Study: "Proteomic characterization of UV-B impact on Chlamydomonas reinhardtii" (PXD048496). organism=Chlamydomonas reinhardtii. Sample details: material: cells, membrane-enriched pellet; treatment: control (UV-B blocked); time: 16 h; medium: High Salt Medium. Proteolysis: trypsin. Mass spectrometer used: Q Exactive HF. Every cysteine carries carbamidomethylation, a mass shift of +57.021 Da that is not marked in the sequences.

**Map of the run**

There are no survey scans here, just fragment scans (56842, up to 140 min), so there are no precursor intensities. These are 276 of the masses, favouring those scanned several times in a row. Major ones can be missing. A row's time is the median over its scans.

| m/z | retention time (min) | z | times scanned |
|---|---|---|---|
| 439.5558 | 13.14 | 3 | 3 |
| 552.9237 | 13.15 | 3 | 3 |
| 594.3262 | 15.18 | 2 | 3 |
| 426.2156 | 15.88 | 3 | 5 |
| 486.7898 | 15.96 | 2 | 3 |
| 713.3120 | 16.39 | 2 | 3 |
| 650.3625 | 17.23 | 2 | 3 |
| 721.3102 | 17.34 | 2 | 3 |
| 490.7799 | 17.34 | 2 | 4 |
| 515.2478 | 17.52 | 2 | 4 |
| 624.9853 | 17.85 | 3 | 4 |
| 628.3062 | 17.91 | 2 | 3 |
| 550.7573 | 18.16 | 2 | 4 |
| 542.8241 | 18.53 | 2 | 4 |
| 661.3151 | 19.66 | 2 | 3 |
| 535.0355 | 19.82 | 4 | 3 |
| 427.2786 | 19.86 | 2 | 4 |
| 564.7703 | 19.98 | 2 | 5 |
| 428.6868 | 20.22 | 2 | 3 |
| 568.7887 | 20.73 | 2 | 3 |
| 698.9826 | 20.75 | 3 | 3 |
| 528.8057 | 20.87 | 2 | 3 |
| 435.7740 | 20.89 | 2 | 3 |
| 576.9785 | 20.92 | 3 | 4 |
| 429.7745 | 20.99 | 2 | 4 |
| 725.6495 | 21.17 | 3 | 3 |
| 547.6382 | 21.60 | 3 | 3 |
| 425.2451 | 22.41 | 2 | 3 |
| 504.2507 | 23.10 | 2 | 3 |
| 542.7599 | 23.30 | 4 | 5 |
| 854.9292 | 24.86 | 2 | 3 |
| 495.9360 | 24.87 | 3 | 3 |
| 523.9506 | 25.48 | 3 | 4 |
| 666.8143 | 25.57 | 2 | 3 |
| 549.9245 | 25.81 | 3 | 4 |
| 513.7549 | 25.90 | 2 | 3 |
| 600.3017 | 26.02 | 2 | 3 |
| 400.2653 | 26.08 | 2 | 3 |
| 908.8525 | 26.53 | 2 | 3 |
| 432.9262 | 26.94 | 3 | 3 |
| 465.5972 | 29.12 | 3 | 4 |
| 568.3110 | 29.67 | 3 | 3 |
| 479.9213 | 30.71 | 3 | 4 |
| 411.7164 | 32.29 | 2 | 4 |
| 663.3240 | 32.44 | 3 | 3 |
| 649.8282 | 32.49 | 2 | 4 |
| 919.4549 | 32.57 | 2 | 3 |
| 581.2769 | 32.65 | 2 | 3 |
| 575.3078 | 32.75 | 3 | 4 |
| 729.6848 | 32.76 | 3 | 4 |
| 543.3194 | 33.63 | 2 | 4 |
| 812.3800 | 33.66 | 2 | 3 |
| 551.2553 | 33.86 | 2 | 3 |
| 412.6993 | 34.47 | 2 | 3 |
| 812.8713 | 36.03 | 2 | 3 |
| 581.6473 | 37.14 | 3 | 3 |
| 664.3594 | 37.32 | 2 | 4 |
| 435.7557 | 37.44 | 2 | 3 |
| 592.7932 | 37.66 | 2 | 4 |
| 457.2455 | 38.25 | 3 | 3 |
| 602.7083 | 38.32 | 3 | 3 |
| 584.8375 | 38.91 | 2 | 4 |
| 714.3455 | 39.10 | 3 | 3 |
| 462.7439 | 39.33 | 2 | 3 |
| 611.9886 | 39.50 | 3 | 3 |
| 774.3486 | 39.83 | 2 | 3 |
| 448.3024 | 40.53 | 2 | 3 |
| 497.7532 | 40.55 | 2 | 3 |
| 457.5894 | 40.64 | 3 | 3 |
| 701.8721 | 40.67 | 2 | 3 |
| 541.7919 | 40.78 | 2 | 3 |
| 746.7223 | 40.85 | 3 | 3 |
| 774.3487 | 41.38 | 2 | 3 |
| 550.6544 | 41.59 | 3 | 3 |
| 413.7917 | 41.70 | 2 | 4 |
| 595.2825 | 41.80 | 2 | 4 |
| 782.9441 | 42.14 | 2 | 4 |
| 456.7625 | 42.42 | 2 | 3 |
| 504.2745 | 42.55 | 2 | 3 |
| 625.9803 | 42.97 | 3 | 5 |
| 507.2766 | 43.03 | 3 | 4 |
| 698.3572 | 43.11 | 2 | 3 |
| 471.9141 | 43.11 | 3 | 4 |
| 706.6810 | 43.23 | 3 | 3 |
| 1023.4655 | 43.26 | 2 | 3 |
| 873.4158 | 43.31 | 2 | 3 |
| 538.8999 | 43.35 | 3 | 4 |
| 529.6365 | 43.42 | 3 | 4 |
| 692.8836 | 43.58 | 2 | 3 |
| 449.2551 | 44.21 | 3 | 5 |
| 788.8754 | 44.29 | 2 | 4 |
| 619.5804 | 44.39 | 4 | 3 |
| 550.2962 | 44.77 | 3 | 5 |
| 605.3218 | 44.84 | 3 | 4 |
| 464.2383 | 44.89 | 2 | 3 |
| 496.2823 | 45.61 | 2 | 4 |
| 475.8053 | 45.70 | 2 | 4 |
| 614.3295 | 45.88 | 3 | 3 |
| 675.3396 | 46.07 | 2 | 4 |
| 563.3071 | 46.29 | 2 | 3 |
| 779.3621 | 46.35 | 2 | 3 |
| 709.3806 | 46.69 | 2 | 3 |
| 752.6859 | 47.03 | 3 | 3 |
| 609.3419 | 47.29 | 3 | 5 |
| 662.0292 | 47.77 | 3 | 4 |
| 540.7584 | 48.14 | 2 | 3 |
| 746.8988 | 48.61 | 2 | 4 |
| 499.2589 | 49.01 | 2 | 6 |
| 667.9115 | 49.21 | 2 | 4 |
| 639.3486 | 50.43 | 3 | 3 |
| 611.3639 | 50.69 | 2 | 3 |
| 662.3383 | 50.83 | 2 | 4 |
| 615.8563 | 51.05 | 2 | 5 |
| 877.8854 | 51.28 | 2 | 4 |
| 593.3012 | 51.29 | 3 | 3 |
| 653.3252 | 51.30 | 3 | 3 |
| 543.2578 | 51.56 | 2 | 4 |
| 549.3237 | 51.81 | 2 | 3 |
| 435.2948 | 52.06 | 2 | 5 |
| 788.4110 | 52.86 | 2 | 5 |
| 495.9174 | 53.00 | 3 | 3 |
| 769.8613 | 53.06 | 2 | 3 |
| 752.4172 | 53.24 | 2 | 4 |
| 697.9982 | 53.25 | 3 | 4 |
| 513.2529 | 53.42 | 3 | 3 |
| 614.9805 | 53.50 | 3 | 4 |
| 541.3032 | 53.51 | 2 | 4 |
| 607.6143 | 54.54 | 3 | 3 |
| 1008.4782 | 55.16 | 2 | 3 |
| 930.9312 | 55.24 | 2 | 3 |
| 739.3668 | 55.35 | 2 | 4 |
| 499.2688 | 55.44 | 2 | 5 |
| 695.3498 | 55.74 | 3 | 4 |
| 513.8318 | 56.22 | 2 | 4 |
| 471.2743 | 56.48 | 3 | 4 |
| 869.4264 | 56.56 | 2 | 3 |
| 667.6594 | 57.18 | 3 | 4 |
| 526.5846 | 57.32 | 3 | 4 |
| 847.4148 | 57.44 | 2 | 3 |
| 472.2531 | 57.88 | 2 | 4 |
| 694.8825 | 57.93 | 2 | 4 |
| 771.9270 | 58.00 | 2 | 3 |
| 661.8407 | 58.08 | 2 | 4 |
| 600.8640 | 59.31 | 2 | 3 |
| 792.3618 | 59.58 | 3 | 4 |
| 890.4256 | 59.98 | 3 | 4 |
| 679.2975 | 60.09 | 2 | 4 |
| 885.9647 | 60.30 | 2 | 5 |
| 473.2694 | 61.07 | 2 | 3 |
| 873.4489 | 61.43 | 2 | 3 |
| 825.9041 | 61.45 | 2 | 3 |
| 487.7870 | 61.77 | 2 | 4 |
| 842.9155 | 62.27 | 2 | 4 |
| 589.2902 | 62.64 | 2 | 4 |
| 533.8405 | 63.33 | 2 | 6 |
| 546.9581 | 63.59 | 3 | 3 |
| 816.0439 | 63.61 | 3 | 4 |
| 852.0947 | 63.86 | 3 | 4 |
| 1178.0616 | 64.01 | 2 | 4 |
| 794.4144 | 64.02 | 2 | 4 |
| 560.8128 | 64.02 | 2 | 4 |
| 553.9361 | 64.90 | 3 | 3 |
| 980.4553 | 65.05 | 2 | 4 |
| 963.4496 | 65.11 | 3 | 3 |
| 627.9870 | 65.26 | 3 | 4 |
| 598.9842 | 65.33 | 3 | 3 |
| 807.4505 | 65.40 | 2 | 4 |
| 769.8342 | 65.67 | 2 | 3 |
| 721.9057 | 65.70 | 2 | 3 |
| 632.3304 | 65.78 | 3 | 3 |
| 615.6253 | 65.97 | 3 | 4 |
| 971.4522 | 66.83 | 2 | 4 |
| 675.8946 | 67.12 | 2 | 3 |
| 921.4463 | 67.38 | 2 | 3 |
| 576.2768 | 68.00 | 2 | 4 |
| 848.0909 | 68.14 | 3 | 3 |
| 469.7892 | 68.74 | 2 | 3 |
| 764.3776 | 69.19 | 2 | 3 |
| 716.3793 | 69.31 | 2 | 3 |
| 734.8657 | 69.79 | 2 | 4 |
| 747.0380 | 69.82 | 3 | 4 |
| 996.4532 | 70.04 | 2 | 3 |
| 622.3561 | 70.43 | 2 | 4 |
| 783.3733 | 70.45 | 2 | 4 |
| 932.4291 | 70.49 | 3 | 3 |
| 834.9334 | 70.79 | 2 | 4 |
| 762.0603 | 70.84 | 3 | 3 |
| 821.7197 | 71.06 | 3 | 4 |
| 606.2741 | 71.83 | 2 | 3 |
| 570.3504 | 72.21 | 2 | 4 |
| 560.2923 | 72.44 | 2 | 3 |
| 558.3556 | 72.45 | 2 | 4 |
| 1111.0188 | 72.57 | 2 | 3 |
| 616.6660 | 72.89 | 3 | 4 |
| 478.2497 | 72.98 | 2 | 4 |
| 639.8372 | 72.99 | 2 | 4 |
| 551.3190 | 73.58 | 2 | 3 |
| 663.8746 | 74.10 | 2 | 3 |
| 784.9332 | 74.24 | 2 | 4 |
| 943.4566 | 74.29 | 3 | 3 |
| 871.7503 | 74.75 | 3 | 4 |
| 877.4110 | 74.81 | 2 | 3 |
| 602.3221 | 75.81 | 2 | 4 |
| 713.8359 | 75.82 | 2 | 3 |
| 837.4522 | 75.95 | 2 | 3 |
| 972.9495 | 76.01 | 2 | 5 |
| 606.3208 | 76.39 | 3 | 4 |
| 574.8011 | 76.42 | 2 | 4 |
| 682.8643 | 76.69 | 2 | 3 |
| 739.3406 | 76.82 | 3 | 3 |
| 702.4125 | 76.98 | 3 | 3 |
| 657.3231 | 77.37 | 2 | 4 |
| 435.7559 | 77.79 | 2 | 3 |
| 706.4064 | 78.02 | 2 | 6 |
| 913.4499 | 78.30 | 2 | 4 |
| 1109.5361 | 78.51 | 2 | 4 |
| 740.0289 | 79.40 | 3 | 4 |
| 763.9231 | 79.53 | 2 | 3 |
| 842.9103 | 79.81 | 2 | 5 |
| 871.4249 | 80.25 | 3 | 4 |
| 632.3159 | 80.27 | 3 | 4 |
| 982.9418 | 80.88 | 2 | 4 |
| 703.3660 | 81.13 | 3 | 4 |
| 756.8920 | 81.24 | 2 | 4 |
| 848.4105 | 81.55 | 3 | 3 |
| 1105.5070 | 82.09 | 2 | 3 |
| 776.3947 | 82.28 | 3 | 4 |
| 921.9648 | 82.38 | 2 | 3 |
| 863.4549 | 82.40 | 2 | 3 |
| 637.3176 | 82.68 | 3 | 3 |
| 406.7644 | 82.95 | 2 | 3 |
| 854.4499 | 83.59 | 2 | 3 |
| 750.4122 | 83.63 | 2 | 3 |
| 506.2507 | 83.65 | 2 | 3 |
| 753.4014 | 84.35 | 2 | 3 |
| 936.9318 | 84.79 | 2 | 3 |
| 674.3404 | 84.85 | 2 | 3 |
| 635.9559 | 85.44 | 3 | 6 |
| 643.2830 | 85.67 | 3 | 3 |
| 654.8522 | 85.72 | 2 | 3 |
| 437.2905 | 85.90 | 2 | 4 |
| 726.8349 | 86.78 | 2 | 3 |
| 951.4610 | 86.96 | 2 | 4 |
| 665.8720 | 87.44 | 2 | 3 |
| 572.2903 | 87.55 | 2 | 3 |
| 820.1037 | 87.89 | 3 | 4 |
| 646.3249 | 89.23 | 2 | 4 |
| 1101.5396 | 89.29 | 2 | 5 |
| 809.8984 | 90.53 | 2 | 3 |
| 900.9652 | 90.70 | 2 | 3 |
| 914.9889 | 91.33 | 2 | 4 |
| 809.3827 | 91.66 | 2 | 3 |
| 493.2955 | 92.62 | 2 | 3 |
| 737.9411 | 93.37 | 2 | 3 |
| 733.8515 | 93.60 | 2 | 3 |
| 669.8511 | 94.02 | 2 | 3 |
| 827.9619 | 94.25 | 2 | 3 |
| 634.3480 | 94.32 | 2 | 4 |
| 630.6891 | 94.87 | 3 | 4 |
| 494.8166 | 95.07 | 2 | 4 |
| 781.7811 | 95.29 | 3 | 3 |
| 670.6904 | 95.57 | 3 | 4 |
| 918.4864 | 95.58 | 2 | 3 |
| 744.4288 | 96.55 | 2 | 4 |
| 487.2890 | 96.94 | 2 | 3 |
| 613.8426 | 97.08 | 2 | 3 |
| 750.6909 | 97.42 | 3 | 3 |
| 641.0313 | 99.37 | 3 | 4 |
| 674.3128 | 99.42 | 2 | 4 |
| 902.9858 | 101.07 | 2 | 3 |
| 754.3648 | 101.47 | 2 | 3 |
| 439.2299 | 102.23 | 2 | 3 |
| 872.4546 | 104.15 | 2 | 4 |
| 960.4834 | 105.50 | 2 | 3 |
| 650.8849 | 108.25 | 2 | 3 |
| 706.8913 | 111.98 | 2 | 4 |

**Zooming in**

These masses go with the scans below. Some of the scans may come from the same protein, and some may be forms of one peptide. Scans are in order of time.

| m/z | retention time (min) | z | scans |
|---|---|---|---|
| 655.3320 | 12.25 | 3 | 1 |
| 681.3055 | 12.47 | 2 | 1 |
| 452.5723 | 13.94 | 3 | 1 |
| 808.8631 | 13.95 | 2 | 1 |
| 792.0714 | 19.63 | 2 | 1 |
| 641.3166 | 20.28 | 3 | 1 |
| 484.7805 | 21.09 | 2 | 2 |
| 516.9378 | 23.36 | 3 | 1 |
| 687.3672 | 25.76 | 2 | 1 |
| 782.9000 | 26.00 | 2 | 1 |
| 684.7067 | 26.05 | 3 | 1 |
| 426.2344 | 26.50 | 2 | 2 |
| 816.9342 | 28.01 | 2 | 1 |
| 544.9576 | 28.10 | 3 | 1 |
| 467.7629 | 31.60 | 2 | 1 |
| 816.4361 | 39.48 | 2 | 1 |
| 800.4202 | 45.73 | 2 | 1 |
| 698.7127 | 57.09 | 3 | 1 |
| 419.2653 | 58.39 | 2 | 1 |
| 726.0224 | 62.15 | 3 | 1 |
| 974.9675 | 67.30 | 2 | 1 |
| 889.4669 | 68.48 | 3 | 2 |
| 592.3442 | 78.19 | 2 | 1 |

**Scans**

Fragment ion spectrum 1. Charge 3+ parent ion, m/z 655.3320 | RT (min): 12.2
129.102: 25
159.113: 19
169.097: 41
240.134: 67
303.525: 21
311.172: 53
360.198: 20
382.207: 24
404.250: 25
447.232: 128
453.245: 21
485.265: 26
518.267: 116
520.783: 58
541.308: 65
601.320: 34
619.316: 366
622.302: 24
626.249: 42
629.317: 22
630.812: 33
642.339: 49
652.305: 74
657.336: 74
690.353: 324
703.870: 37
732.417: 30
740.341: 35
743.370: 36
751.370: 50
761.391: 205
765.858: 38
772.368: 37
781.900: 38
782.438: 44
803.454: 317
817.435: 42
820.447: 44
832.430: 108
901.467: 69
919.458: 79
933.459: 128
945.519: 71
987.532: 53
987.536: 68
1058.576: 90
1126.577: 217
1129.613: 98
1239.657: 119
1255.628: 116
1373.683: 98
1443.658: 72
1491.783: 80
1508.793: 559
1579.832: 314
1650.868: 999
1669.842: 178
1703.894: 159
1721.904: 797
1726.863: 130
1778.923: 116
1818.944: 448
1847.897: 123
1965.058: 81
Peak identities: 159.113 -> y3^2+; 404.250 -> y4; 541.308 -> y5; 782.438 -> y7; 1126.577 -> y10; 1239.657 -> y11; 129.102 -> y1-H2O; 1847.897 -> y17-NH3; 169.097 -> b2-H2O; 240.134 -> b3-H2O; 772.368 -> b14-NH3^2+
Rank 1: VSAESNHLSQEQLHSVAK 90%
From: non-specific serine/threonine protein kinase (CHLRE_06g302800v5, A8INH4)

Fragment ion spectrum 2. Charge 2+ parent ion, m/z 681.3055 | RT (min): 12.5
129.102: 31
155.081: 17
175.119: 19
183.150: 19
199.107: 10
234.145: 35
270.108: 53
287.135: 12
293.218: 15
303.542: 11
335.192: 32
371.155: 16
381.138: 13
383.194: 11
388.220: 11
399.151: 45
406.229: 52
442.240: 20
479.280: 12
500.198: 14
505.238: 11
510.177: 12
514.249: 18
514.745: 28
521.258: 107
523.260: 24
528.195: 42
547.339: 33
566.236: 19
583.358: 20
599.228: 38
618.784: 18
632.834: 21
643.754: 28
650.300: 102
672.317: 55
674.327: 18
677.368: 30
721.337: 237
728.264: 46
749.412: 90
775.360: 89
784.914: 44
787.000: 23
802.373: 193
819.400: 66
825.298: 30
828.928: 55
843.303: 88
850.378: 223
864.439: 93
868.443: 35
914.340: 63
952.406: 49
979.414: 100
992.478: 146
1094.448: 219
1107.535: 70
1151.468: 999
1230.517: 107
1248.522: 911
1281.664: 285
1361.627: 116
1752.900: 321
Peak identities: 234.145 -> y2; 335.192 -> y3; 406.229 -> y4; 521.258 -> y5; 650.300 -> y6; 721.337 -> y7; 850.378 -> y8; 979.414 -> y9; 1094.448 -> y10; 1151.468 -> y11; 1248.522 -> y12; 383.194 -> b4; 129.102 -> y1-H2O; 388.220 -> y4-H2O; 1230.517 -> y12-H2O; 183.150 -> a2; 155.081 -> internal-PG; 270.108 -> internal-PGD; 399.151 -> internal-PGDE; 528.195 -> internal-PGDEE; 599.228 -> internal-PGDEEA
Rank 1: LPGDEEAEDATSK 99%
From: Uncharacterized protein (CHLRE_03g164700v5, A0A2K3DWN5)

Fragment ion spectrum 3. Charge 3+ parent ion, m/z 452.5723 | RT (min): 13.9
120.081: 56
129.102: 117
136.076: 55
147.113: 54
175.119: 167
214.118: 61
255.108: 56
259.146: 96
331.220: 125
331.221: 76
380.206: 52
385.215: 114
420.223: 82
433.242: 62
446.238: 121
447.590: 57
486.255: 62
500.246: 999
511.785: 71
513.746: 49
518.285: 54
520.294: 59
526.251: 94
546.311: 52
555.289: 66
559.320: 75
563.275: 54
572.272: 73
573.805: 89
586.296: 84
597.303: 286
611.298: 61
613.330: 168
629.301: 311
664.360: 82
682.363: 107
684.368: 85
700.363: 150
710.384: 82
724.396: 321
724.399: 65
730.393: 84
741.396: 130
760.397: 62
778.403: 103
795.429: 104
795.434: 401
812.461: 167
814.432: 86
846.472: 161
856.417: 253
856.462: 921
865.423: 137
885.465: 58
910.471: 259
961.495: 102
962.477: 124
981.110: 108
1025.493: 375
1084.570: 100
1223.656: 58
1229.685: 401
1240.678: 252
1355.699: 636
Peak identities: 175.119 -> y1; 331.220 -> y2; 259.146 -> y4^2+; 380.206 -> y6^2+; 856.462 -> y7; 486.255 -> y8^2+; 1084.570 -> y9; 1240.678 -> y10; 385.215 -> b3; 500.246 -> b4; 597.303 -> b5; 710.384 -> b6; 420.223 -> b7^2+; 910.471 -> b8; 1025.493 -> b9; 629.301 -> y5-NH3; 741.396 -> y6-H2O; 1223.656 -> y10-NH3; 255.108 -> b2-NH3; 1355.699 -> parent; 526.251 -> internal-PLEAD
Rank 1: DRLDPLEADRR 99%
From: Uncharacterized protein (CHLRE_03g164700v5, A0A2K3DWN5)

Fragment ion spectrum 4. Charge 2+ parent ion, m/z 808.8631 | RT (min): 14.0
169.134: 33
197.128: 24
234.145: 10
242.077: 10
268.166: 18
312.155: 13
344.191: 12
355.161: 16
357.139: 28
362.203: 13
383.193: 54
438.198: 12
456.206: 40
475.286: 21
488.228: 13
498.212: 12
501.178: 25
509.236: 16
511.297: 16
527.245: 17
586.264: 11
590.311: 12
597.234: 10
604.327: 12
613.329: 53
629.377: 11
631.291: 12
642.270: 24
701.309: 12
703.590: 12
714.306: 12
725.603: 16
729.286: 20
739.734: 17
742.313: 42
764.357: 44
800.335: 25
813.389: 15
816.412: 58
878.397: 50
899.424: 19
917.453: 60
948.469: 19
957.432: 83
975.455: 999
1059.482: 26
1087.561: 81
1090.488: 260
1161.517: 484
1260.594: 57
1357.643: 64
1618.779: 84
Peak identities: 234.145 -> y2; 362.203 -> y3; 475.286 -> y4; 604.327 -> y5; 764.357 -> y6; 878.397 -> y7; 975.455 -> y8; 488.228 -> y8^2+; 1090.488 -> y9; 1161.517 -> y10; 1260.594 -> y11; 1357.643 -> y12; 357.139 -> b4; 456.206 -> b5; 527.245 -> b6; 642.270 -> b7; 344.191 -> y3-H2O; 957.432 -> y8-H2O; 242.077 -> b3-H2O; 438.198 -> b5-H2O; 509.236 -> b6-H2O; 169.134 -> internal-PV-CO; 197.128 -> internal-PV; 268.166 -> internal-PVA; 312.155 -> internal-DPV; 383.193 -> internal-DPVA; 501.178 -> internal-PNCE; 742.313 -> internal-PNCELQ
Rank 1: GSDPVADPNCELQSK 99%
From: P-type Ca(2+) transporter (CHLRE_05g242350v5, A0A2K3DSH1)

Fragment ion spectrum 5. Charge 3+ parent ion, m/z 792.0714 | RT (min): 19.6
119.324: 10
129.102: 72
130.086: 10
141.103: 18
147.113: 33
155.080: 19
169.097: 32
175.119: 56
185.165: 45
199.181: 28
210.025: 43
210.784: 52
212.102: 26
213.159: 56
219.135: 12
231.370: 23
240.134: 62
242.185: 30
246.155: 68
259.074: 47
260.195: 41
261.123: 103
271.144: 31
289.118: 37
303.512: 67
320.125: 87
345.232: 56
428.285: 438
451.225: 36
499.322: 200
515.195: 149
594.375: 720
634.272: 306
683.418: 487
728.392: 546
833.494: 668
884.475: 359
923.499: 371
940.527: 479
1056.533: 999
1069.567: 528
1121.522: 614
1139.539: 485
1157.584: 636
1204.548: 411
Peak identities: 147.113 -> y1; 260.195 -> y2; 428.285 -> y4; 499.322 -> y5; 728.392 -> y7; 884.475 -> y9; 1056.533 -> y11; 1157.584 -> y12; 129.102 -> y1-H2O; 130.086 -> y1-NH3; 242.185 -> y2-H2O; 199.181 -> a2; 240.134 -> internal-APA; 320.125 -> internal-TAM[Oxidation]
Rank 1: LLKEQGEVTAM[Oxidation]TGDGVNDAPALK selected as M+1 90%
From: P-type Ca(2+) transporter (CHLRE_05g242350v5, A0A2K3DSH1)

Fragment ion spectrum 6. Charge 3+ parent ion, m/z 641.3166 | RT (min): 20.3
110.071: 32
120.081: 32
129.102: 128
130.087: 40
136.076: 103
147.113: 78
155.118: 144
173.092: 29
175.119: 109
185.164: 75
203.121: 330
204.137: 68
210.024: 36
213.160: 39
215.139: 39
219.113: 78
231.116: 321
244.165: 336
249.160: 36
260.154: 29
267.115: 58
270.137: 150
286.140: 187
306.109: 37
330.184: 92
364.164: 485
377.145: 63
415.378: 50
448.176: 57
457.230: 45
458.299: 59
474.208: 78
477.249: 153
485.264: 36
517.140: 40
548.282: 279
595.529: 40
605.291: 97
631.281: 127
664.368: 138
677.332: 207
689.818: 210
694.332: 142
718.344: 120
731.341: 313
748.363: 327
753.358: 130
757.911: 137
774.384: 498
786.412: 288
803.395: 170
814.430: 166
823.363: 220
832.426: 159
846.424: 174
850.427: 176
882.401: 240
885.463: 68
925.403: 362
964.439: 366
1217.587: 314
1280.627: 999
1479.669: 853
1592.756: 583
Peak identities: 147.113 -> y1; 204.137 -> y2; 364.164 -> y3; 477.249 -> y4; 548.282 -> y5; 677.332 -> y6; 748.363 -> y7; 964.439 -> y9; 689.818 -> y13^2+; 1479.669 -> y14; 1592.756 -> y15; 846.424 -> y16^2+; 231.116 -> b2; 330.184 -> b3; 129.102 -> y1-H2O; 130.087 -> y1-NH3; 731.341 -> y7-NH3; 474.208 -> y9-NH3^2+; 203.121 -> a2; 173.092 -> internal-TA; 185.164 -> internal-VI-CO; 213.160 -> internal-VI; 215.139 -> internal-IT
Rank 1: VMVITGDNKDTAEAICGK 99%
From: P-type Ca(2+) transporter (CHLRE_05g242350v5, A0A2K3DSH1)

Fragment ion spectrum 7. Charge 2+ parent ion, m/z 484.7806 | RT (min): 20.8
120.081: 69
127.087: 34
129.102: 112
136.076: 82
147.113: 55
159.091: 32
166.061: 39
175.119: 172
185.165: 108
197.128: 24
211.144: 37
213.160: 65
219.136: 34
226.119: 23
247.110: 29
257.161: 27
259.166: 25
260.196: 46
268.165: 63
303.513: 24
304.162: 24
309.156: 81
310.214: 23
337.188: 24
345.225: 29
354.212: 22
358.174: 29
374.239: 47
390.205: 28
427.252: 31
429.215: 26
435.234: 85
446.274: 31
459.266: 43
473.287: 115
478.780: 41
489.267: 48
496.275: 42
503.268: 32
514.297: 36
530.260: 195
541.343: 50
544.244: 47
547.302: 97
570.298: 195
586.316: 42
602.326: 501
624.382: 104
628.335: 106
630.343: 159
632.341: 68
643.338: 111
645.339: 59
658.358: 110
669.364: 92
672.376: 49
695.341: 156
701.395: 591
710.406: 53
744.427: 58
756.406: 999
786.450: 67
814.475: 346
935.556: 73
Peak identities: 175.119 -> y1; 473.287 -> y4; 602.326 -> y5; 701.395 -> y6; 814.475 -> y7; 268.165 -> b3; 496.275 -> b5; 127.087 -> a2; 310.214 -> internal-PLV
Rank 1: GPLVELQGR 95%
From: ETFB lysine methyltransferase (CHLRE_09g396735v5, A0A2K3DEP0)

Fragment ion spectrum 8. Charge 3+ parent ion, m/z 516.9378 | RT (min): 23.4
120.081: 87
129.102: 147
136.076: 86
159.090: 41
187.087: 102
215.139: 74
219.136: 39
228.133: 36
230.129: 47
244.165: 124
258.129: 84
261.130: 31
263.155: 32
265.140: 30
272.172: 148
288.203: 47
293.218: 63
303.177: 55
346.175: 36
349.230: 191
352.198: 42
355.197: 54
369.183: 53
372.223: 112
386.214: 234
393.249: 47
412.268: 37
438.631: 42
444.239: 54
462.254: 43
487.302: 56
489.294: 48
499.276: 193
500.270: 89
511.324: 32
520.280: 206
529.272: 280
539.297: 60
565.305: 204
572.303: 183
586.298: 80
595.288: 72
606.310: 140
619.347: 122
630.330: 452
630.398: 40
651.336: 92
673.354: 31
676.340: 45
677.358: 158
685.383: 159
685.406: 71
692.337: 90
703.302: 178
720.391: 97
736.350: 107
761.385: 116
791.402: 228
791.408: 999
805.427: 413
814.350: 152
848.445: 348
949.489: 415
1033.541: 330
Peak identities: 244.165 -> y2; 372.223 -> y3; 572.303 -> y5; 685.383 -> y6; 848.445 -> y7; 949.489 -> y8; 539.297 -> y9^2+; 129.102 -> y1-H2O; 355.197 -> y3-NH3; 230.129 -> a2; 529.272 -> internal-WVDK; 136.076 -> immonium Y; 159.090 -> immonium W
Rank 1: AWVDKTYLAEQPK 99%
From: Peptidase M3A/M3B catalytic domain-containing protein (CHLRE_01g023350v5, A0A2K3E673)

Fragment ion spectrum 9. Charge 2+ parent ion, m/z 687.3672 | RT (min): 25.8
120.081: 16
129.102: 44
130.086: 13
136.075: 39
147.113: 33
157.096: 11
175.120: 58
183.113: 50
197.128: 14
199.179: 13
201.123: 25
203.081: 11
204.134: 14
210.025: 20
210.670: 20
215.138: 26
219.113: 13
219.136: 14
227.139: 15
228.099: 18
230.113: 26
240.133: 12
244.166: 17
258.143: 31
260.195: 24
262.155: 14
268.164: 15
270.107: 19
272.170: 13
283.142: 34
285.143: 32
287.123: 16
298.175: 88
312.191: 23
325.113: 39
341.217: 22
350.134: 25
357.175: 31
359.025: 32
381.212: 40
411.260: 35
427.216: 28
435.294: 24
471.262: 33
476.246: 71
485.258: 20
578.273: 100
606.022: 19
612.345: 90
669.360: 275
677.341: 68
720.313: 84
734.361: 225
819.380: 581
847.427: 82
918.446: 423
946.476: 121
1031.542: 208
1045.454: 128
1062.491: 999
Peak identities: 175.120 -> y1; 476.246 -> y4; 720.313 -> y6; 819.380 -> y7; 918.446 -> y8; 1031.542 -> y9; 230.113 -> internal-GAT
Rank 1: IGATLVVEDEATR 99%
From: valine--tRNA ligase (CHLRE_07g350500v5, A0A2K3DL88)

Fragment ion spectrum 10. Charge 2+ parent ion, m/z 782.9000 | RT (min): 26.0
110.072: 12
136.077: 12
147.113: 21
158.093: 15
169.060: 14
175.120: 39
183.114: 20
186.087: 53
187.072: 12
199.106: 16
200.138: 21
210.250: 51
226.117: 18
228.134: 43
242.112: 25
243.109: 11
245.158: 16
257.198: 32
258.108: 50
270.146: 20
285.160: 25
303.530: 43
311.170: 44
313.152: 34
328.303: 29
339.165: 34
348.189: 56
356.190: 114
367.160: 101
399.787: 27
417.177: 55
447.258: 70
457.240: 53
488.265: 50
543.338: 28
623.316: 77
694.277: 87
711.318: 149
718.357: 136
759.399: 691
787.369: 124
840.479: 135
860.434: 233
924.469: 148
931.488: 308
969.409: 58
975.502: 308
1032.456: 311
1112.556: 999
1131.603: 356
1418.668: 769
Peak identities: 147.113 -> y1; 348.189 -> y4; 447.258 -> y5; 759.399 -> y8; 860.434 -> y9; 931.488 -> y10; 1131.603 -> y12; 186.087 -> b2; 1418.668 -> b15; 457.240 -> y10-H2O^2+; 169.060 -> b2-NH3; 417.177 -> b4-NH3; 158.093 -> a2; 199.106 -> internal-TP; 200.138 -> internal-QV-CO; 228.134 -> internal-QV; 270.146 -> internal-ATP; 313.152 -> internal-PSQ
Rank 1: ANFTSLATPSQVGSGK 99%
From: Peptidase M3A/M3B catalytic domain-containing protein (CHLRE_01g023350v5, A0A2K3E673)

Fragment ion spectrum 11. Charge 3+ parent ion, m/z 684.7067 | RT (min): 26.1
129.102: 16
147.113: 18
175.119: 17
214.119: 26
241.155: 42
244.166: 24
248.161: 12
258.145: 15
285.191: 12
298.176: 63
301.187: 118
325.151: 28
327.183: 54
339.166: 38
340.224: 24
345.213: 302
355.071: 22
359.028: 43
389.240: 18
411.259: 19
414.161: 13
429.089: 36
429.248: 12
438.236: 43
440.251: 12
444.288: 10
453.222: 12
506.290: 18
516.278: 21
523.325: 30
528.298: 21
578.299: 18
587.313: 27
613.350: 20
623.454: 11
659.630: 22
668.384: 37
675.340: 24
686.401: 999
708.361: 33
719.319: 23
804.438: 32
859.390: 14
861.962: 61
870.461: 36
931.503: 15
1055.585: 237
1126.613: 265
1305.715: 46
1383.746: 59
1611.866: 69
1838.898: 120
Peak identities: 147.113 -> y1; 244.166 -> y2; 1055.585 -> y10; 528.298 -> y10^2+; 1126.613 -> y11; 613.350 -> y12^2+; 1383.746 -> y14; 1611.866 -> y16; 870.461 -> y17^2+; 214.119 -> b3; 129.102 -> y1-H2O; 340.224 -> y3-NH3; 861.962 -> y17-NH3^2+; 708.361 -> b8-H2O; 258.145 -> internal-VGT
Rank 1: AAAVQEVGTVAGASTRPELPK 90%
From: valine--tRNA ligase (CHLRE_07g350500v5, A0A2K3DL88)

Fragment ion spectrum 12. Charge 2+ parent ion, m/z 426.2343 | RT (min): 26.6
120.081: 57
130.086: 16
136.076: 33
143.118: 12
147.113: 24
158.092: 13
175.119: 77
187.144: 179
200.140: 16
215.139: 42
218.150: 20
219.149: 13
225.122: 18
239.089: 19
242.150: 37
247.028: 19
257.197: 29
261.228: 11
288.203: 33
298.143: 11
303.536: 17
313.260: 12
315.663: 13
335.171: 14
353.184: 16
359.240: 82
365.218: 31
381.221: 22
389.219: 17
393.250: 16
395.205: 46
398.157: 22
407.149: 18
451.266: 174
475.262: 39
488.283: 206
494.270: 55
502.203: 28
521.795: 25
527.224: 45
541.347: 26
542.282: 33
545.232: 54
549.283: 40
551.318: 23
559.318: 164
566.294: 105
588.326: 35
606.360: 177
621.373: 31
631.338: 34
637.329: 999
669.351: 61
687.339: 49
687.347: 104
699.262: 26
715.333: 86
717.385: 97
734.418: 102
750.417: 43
Peak identities: 175.119 -> y1; 288.203 -> y2; 451.266 -> y3; 566.294 -> y4; 637.329 -> y5; 750.417 -> y6; 215.139 -> b2; 158.092 -> y1-NH3; 187.144 -> a2; 136.076 -> immonium Y
Rank 1: TLADYIR 99%
From: Uncharacterized protein (CHLRE_11g467640v5, A8JA22)

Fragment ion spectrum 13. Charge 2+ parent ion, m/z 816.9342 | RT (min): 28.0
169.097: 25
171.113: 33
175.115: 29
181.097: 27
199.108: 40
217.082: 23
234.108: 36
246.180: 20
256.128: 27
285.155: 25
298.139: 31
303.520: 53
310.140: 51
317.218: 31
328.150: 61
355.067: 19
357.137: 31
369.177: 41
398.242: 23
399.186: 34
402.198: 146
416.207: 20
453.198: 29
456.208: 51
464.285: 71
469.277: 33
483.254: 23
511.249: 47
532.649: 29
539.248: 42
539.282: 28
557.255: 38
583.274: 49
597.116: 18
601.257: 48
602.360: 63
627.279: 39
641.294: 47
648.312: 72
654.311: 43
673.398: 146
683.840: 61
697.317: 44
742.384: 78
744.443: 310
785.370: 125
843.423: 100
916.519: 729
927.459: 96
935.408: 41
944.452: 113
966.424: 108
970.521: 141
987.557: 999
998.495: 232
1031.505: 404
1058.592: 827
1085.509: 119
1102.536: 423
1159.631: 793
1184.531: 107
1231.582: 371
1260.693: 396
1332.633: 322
Peak identities: 602.360 -> y6; 673.398 -> y7; 744.443 -> y8; 916.519 -> y10; 987.557 -> y11; 1058.592 -> y12; 1159.631 -> y13; 1260.693 -> y14; 1031.505 -> b12; 1102.536 -> b13; 970.521 -> y11-NH3; 456.208 -> b5-H2O; 557.255 -> b6-H2O; 217.082 -> internal-SE; 285.155 -> internal-AAAA
Rank 1: VGSETTAATAAAAATIAR 99%
From: Protein ENHANCED DISEASE RESISTANCE 2 C-terminal domain-containing protein (CHLRE_17g745697v5, A0A2K3CS36)
Probable co-eluting peptide: TTPTEASTTYDFAVK, 2+, precursor 816.39. Ions: 246.180 -> y2; 317.218 -> y3; 464.285 -> y4; 843.423 -> y7; 1231.582 -> y11; 1332.633 -> y12

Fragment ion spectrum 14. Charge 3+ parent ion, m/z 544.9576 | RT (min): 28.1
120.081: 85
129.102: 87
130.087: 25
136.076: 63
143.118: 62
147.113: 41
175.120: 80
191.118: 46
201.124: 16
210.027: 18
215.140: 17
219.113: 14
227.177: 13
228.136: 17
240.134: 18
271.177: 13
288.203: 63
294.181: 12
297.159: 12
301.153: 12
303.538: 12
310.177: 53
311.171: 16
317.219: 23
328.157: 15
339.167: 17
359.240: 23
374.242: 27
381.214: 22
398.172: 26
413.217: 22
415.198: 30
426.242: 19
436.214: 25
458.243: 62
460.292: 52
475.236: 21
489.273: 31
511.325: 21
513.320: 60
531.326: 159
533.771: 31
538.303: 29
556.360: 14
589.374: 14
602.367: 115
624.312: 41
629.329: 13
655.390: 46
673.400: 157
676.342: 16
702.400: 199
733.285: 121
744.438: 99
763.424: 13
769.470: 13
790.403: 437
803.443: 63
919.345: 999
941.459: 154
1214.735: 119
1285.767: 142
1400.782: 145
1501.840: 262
Same neutral mass as scan 13, in a different charge state and at about the same time. Recurring here: scan 13's y6, y7 and y8.
Peak identities: 175.120 -> y1; 359.240 -> y3; 460.292 -> y4; 531.326 -> y5; 602.367 -> y6; 673.400 -> y7; 744.438 -> y8; 513.320 -> y5-H2O; 655.390 -> y7-H2O; 129.102 -> a2
Rank 1: VGSETTAATAAAAATIAR 85%; or another sequence or form 15%
From: Protein ENHANCED DISEASE RESISTANCE 2 C-terminal domain-containing protein (CHLRE_17g745697v5, A0A2K3CS36)

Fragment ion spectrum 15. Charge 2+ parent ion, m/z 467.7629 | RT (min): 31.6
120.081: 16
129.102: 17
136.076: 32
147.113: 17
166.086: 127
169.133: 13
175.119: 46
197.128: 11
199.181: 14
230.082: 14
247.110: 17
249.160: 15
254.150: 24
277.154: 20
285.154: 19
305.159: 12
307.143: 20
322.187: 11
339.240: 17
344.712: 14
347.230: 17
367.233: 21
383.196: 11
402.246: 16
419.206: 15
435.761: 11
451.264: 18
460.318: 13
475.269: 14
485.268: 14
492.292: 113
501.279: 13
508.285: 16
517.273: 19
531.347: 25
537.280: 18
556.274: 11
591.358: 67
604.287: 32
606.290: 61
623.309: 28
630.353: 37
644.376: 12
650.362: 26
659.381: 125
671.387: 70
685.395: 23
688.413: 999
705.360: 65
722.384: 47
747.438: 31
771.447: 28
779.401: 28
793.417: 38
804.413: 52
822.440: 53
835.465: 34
Peak identities: 175.119 -> y1; 322.187 -> y2; 492.292 -> y4; 591.358 -> y5; 688.413 -> y6; 344.712 -> y6^2+; 247.110 -> b2; 305.159 -> y2-NH3; 475.269 -> y4-NH3; 671.387 -> y6-NH3; 771.447 -> y7-CH4SO; 435.761 -> parent-CH4SO^2+; 169.133 -> internal-PV-CO; 197.128 -> internal-PV; 254.150 -> internal-PVG; 367.233 -> internal-PVGL; 120.081 -> immonium F
Rank 1: VM[Oxidation]PVGLFR 99%
From: Uncharacterized protein (CHLRE_16g678000v5, A0A2K3CV95)

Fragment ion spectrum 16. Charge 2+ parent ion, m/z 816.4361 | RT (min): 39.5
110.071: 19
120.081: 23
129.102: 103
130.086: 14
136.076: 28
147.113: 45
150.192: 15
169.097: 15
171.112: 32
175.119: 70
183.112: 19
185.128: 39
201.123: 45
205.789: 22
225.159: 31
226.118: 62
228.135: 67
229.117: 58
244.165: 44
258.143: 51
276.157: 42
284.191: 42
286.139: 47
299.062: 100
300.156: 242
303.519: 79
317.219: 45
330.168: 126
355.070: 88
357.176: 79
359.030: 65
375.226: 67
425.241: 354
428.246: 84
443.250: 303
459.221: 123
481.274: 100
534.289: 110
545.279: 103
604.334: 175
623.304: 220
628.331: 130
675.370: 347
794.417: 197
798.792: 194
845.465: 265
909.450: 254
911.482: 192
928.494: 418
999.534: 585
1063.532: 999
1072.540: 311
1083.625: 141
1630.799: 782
Peak identities: 147.113 -> y1; 317.219 -> y3; 604.334 -> y6; 675.370 -> y7; 845.465 -> y9; 1063.532 -> y11; 185.128 -> b2; 300.156 -> b3; 129.102 -> y1-H2O; 130.086 -> y1-NH3; 201.123 -> y2-NH3; 428.246 -> y4-H2O; 228.135 -> internal-GVA; 286.139 -> internal-DIG; 330.168 -> internal-TEV; 357.176 -> internal-ADIG
Rank 1: LADIGVAM[Oxidation]GIAGTEVAK 99%
From: P-type Ca(2+) transporter (CHLRE_05g242350v5, A0A2K3DSH1)

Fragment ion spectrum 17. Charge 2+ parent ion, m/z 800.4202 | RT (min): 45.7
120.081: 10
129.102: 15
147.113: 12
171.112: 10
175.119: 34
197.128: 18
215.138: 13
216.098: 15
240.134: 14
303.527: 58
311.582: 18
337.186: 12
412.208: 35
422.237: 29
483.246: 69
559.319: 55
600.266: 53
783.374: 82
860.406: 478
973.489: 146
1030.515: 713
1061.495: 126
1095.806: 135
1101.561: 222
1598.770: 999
Peak identities: 175.119 -> y1; 559.319 -> y5; 860.406 -> y8; 973.489 -> y9; 1030.515 -> y10; 1101.561 -> y11; 171.112 -> b2; 197.128 -> internal-LT-H2O; 215.138 -> internal-LT; 216.098 -> internal-TN
Rank 1: LGLTNAGLGEDAEALR 90%
From: Copper transport protein (COPT1, Q0ZB34)

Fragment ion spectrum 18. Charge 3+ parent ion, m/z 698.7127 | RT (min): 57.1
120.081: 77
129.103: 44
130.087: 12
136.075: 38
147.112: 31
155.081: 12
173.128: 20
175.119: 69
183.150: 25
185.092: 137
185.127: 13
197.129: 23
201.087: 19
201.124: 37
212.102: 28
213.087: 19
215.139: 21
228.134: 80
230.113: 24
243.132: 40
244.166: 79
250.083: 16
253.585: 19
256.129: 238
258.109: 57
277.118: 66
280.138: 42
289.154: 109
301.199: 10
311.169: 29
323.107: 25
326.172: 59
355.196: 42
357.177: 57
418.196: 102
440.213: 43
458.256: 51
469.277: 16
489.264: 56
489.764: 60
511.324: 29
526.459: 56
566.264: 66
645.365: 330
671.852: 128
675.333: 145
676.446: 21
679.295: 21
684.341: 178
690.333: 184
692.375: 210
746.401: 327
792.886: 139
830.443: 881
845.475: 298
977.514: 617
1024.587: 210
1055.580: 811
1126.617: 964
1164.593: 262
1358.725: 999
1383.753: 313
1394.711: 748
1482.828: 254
Peak identities: 147.112 -> y1; 244.166 -> y2; 1055.580 -> y10; 1126.617 -> y11; 1383.753 -> y14; 692.375 -> y14^2+; 1482.828 -> y15; 185.092 -> b2; 256.129 -> b3; 355.196 -> b4; 129.103 -> y1-H2O; 130.087 -> y1-NH3; 228.134 -> a3; 357.177 -> internal-VQE
Rank 1: [Acetyl]-AAAVQEVGTVAGASTRPELPK 35%; or another sequence or form 65%
From: valine--tRNA ligase (CHLRE_07g350500v5, A0A2K3DL88), if the peptide is right

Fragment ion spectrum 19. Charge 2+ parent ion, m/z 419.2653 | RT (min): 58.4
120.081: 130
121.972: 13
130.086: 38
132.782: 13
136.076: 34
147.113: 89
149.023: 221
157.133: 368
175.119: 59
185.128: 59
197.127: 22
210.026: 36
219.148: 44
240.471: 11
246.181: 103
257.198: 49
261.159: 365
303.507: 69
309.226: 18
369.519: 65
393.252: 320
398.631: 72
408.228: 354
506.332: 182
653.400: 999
Peak identities: 147.113 -> y1; 246.181 -> y2; 393.252 -> y3; 506.332 -> y4; 653.400 -> y5; 185.128 -> b2; 130.086 -> y1-NH3; 157.133 -> a2; 261.159 -> internal-IF; 408.228 -> internal-FIF; 120.081 -> immonium F
Rank 1: AIFIFVK 99%
From: Autophagy-related protein (CHLRE_16g689650v5, A8JB85)

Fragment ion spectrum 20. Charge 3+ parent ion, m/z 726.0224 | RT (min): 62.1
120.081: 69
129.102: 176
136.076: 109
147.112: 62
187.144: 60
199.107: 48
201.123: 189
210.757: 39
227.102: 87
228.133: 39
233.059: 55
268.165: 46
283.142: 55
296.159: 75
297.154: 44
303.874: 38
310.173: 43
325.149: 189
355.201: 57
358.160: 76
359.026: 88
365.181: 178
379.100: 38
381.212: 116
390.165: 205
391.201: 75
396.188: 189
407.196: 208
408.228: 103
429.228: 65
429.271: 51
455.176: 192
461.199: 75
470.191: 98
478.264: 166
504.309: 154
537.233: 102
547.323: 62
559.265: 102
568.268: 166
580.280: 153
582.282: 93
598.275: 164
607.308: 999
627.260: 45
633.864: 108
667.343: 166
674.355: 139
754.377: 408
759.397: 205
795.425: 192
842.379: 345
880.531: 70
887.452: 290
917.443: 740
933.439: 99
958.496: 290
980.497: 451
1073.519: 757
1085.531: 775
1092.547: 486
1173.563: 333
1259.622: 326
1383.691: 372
Peak identities: 147.112 -> y1; 381.212 -> y3; 607.308 -> y5; 754.377 -> y6; 917.443 -> y7; 1085.531 -> y9; 358.160 -> b3; 1259.622 -> b11; 129.102 -> y1-H2O; 455.176 -> b4-H2O; 568.268 -> b5-H2O; 795.425 -> b7-H2O; 958.496 -> b8-H2O; 1073.519 -> b9-H2O; 201.123 -> a2; 199.107 -> internal-PE-CO; 227.102 -> internal-PE; 390.165 -> internal-PEY; 461.199 -> internal-PEYA; 537.233 -> internal-YFPE; 120.081 -> immonium F; 136.076 -> immonium Y
Rank 1: EVEDLVKYDPAYFPEYAK 90%
From: Uncharacterized protein (CHLRE_11g467640v5, A8JA22)

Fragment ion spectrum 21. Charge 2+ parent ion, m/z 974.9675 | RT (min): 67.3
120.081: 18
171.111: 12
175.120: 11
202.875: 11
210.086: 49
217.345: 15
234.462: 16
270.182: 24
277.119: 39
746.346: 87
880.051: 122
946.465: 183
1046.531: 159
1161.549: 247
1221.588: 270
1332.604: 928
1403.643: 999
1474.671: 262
Peak identities: 175.120 -> y1; 746.346 -> y6; 946.465 -> y8; 1332.604 -> y12; 1403.643 -> y13; 171.111 -> b2; 270.182 -> b3; 277.119 -> internal-FE; 120.081 -> immonium F
Rank 1: IGVFEAGDDVSLYSYTGR 90%
From: P-type Ca(2+) transporter (CHLRE_05g242350v5, A0A2K3DSH1)

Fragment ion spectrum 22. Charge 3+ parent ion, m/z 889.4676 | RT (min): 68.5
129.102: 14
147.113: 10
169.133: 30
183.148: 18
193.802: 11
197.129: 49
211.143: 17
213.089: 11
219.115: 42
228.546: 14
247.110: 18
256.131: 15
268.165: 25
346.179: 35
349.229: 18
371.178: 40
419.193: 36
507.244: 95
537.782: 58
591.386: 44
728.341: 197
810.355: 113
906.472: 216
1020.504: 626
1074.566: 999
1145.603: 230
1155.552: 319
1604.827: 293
Peak identities: 147.113 -> y1; 906.472 -> y8; 1074.566 -> y10; 537.782 -> y10^2+; 1145.603 -> y11; 1155.552 -> b13; 129.102 -> y1-H2O; 169.133 -> internal-PV-CO; 197.129 -> internal-PV; 268.165 -> internal-APV
Rank 1: ELGLDNSAAAAAAPVVAAPASETELLSK 60%; or another sequence or form 40%
From: Rieske-like [2Fe-2S] domain-containing protein (CHLRE_09g395650v5, A8IZY2), if the peptide is right

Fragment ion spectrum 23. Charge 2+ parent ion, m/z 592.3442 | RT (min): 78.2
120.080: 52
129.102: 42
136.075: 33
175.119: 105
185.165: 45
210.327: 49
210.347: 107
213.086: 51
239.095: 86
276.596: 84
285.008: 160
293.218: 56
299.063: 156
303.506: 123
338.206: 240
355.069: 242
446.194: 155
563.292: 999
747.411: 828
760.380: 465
Peak identities: 175.119 -> y1; 563.292 -> y4; 747.411 -> y6; 338.206 -> b3; 136.075 -> immonium Y
Rank 1: [Gln->pyro-Glu]-QLIVALPQYR 90%
From: SM/Sec1-family protein (CHLRE_11g467699v5, A0A2K3D7R4)

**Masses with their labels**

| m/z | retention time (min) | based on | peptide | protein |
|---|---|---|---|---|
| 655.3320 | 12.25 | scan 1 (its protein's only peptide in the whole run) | VSAESNHLSQEQLHSVAK | non-specific serine/threonine protein kinase (A8INH4) (rests on one peptide) |
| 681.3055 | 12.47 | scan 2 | LPGDEEAEDATSK | Uncharacterized protein (A0A2K3DWN5) |
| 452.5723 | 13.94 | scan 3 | DRLDPLEADRR | Uncharacterized protein (A0A2K3DWN5) |
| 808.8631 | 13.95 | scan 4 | GSDPVADPNCELQSK | P-type Ca(2+) transporter (A0A2K3DSH1) |
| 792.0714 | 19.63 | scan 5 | LLKEQGEVTAM[Oxidation]TGDGVNDAPALK selected as M+1 | P-type Ca(2+) transporter (A0A2K3DSH1) |
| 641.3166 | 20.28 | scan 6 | VMVITGDNKDTAEAICGK | P-type Ca(2+) transporter (A0A2K3DSH1) |
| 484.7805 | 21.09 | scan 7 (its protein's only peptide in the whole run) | GPLVELQGR | ETFB lysine methyltransferase (A0A2K3DEP0) (rests on one peptide) |
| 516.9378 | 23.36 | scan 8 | AWVDKTYLAEQPK | Peptidase M3A/M3B catalytic domain-containing protein (A0A2K3E673) |
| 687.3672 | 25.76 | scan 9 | IGATLVVEDEATR | valine--tRNA ligase (A0A2K3DL88) |
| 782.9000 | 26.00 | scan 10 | ANFTSLATPSQVGSGK | Peptidase M3A/M3B catalytic domain-containing protein (A0A2K3E673) |
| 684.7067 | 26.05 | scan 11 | AAAVQEVGTVAGASTRPELPK | valine--tRNA ligase (A0A2K3DL88) |
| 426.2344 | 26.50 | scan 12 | TLADYIR | Uncharacterized protein (A8JA22) |
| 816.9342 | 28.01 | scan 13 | VGSETTAATAAAAATIAR | Protein ENHANCED DISEASE RESISTANCE 2 C-terminal domain-containing protein (A0A2K3CS36) |
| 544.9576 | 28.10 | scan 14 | VGSETTAATAAAAATIAR | Protein ENHANCED DISEASE RESISTANCE 2 C-terminal domain-containing protein (A0A2K3CS36) |
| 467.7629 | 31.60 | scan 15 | VM[Oxidation]PVGLFR | Uncharacterized protein (A0A2K3CV95) |
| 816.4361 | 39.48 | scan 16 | LADIGVAM[Oxidation]GIAGTEVAK | P-type Ca(2+) transporter (A0A2K3DSH1) |
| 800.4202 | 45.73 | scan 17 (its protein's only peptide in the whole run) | LGLTNAGLGEDAEALR | COPT1 (rests on one peptide) |
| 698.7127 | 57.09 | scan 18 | [Acetyl]-AAAVQEVGTVAGASTRPELPK (only a guess) | valine--tRNA ligase (A0A2K3DL88), if the peptide is right |
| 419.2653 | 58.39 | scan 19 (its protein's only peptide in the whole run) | AIFIFVK | Autophagy-related protein (A8JB85) (rests on one peptide) |
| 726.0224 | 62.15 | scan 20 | EVEDLVKYDPAYFPEYAK | Uncharacterized protein (A8JA22) |
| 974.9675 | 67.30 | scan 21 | IGVFEAGDDVSLYSYTGR | P-type Ca(2+) transporter (A0A2K3DSH1) |
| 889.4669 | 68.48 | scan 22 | ELGLDNSAAAAAAPVVAAPASETELLSK (uncertain) | Rieske-like [2Fe-2S] domain-containing protein (A8IZY2), if the peptide is right |
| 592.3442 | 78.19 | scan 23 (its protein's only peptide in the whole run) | [Gln->pyro-Glu]-QLIVALPQYR | SM/Sec1-family protein (A0A2K3D7R4) (rests on one peptide) |

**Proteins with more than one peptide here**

- Scans 2 and 3: 2 peptides of Uncharacterized protein (CHLRE_03g164700v5, A0A2K3DWN5). These scans cover residues 211-223 and 285-295 of its 329 residues.
- Scans 4, 5, 6, 16 and 21: 5 peptides of P-type Ca(2+) transporter (CHLRE_05g242350v5, A0A2K3DSH1). These scans cover residues 195-209, 645-680 and 716-755 of its 1064 residues.
- Scans 8 and 10: 2 peptides of Peptidase M3A/M3B catalytic domain-containing protein (CHLRE_01g023350v5, A0A2K3E673). These scans cover residues 360-375 and 655-667 of its 669 residues.
- Scans 9 and 11: 2 peptides of valine--tRNA ligase (CHLRE_07g350500v5, A0A2K3DL88). These scans cover residues 34-54 and 829-841 of its 974 residues. Scan 18 may belong here too.
- Scans 12 and 20: 2 peptides of Uncharacterized protein (CHLRE_11g467640v5, A8JA22). These scans cover residues 5-11 and 99-116 of its 118 residues.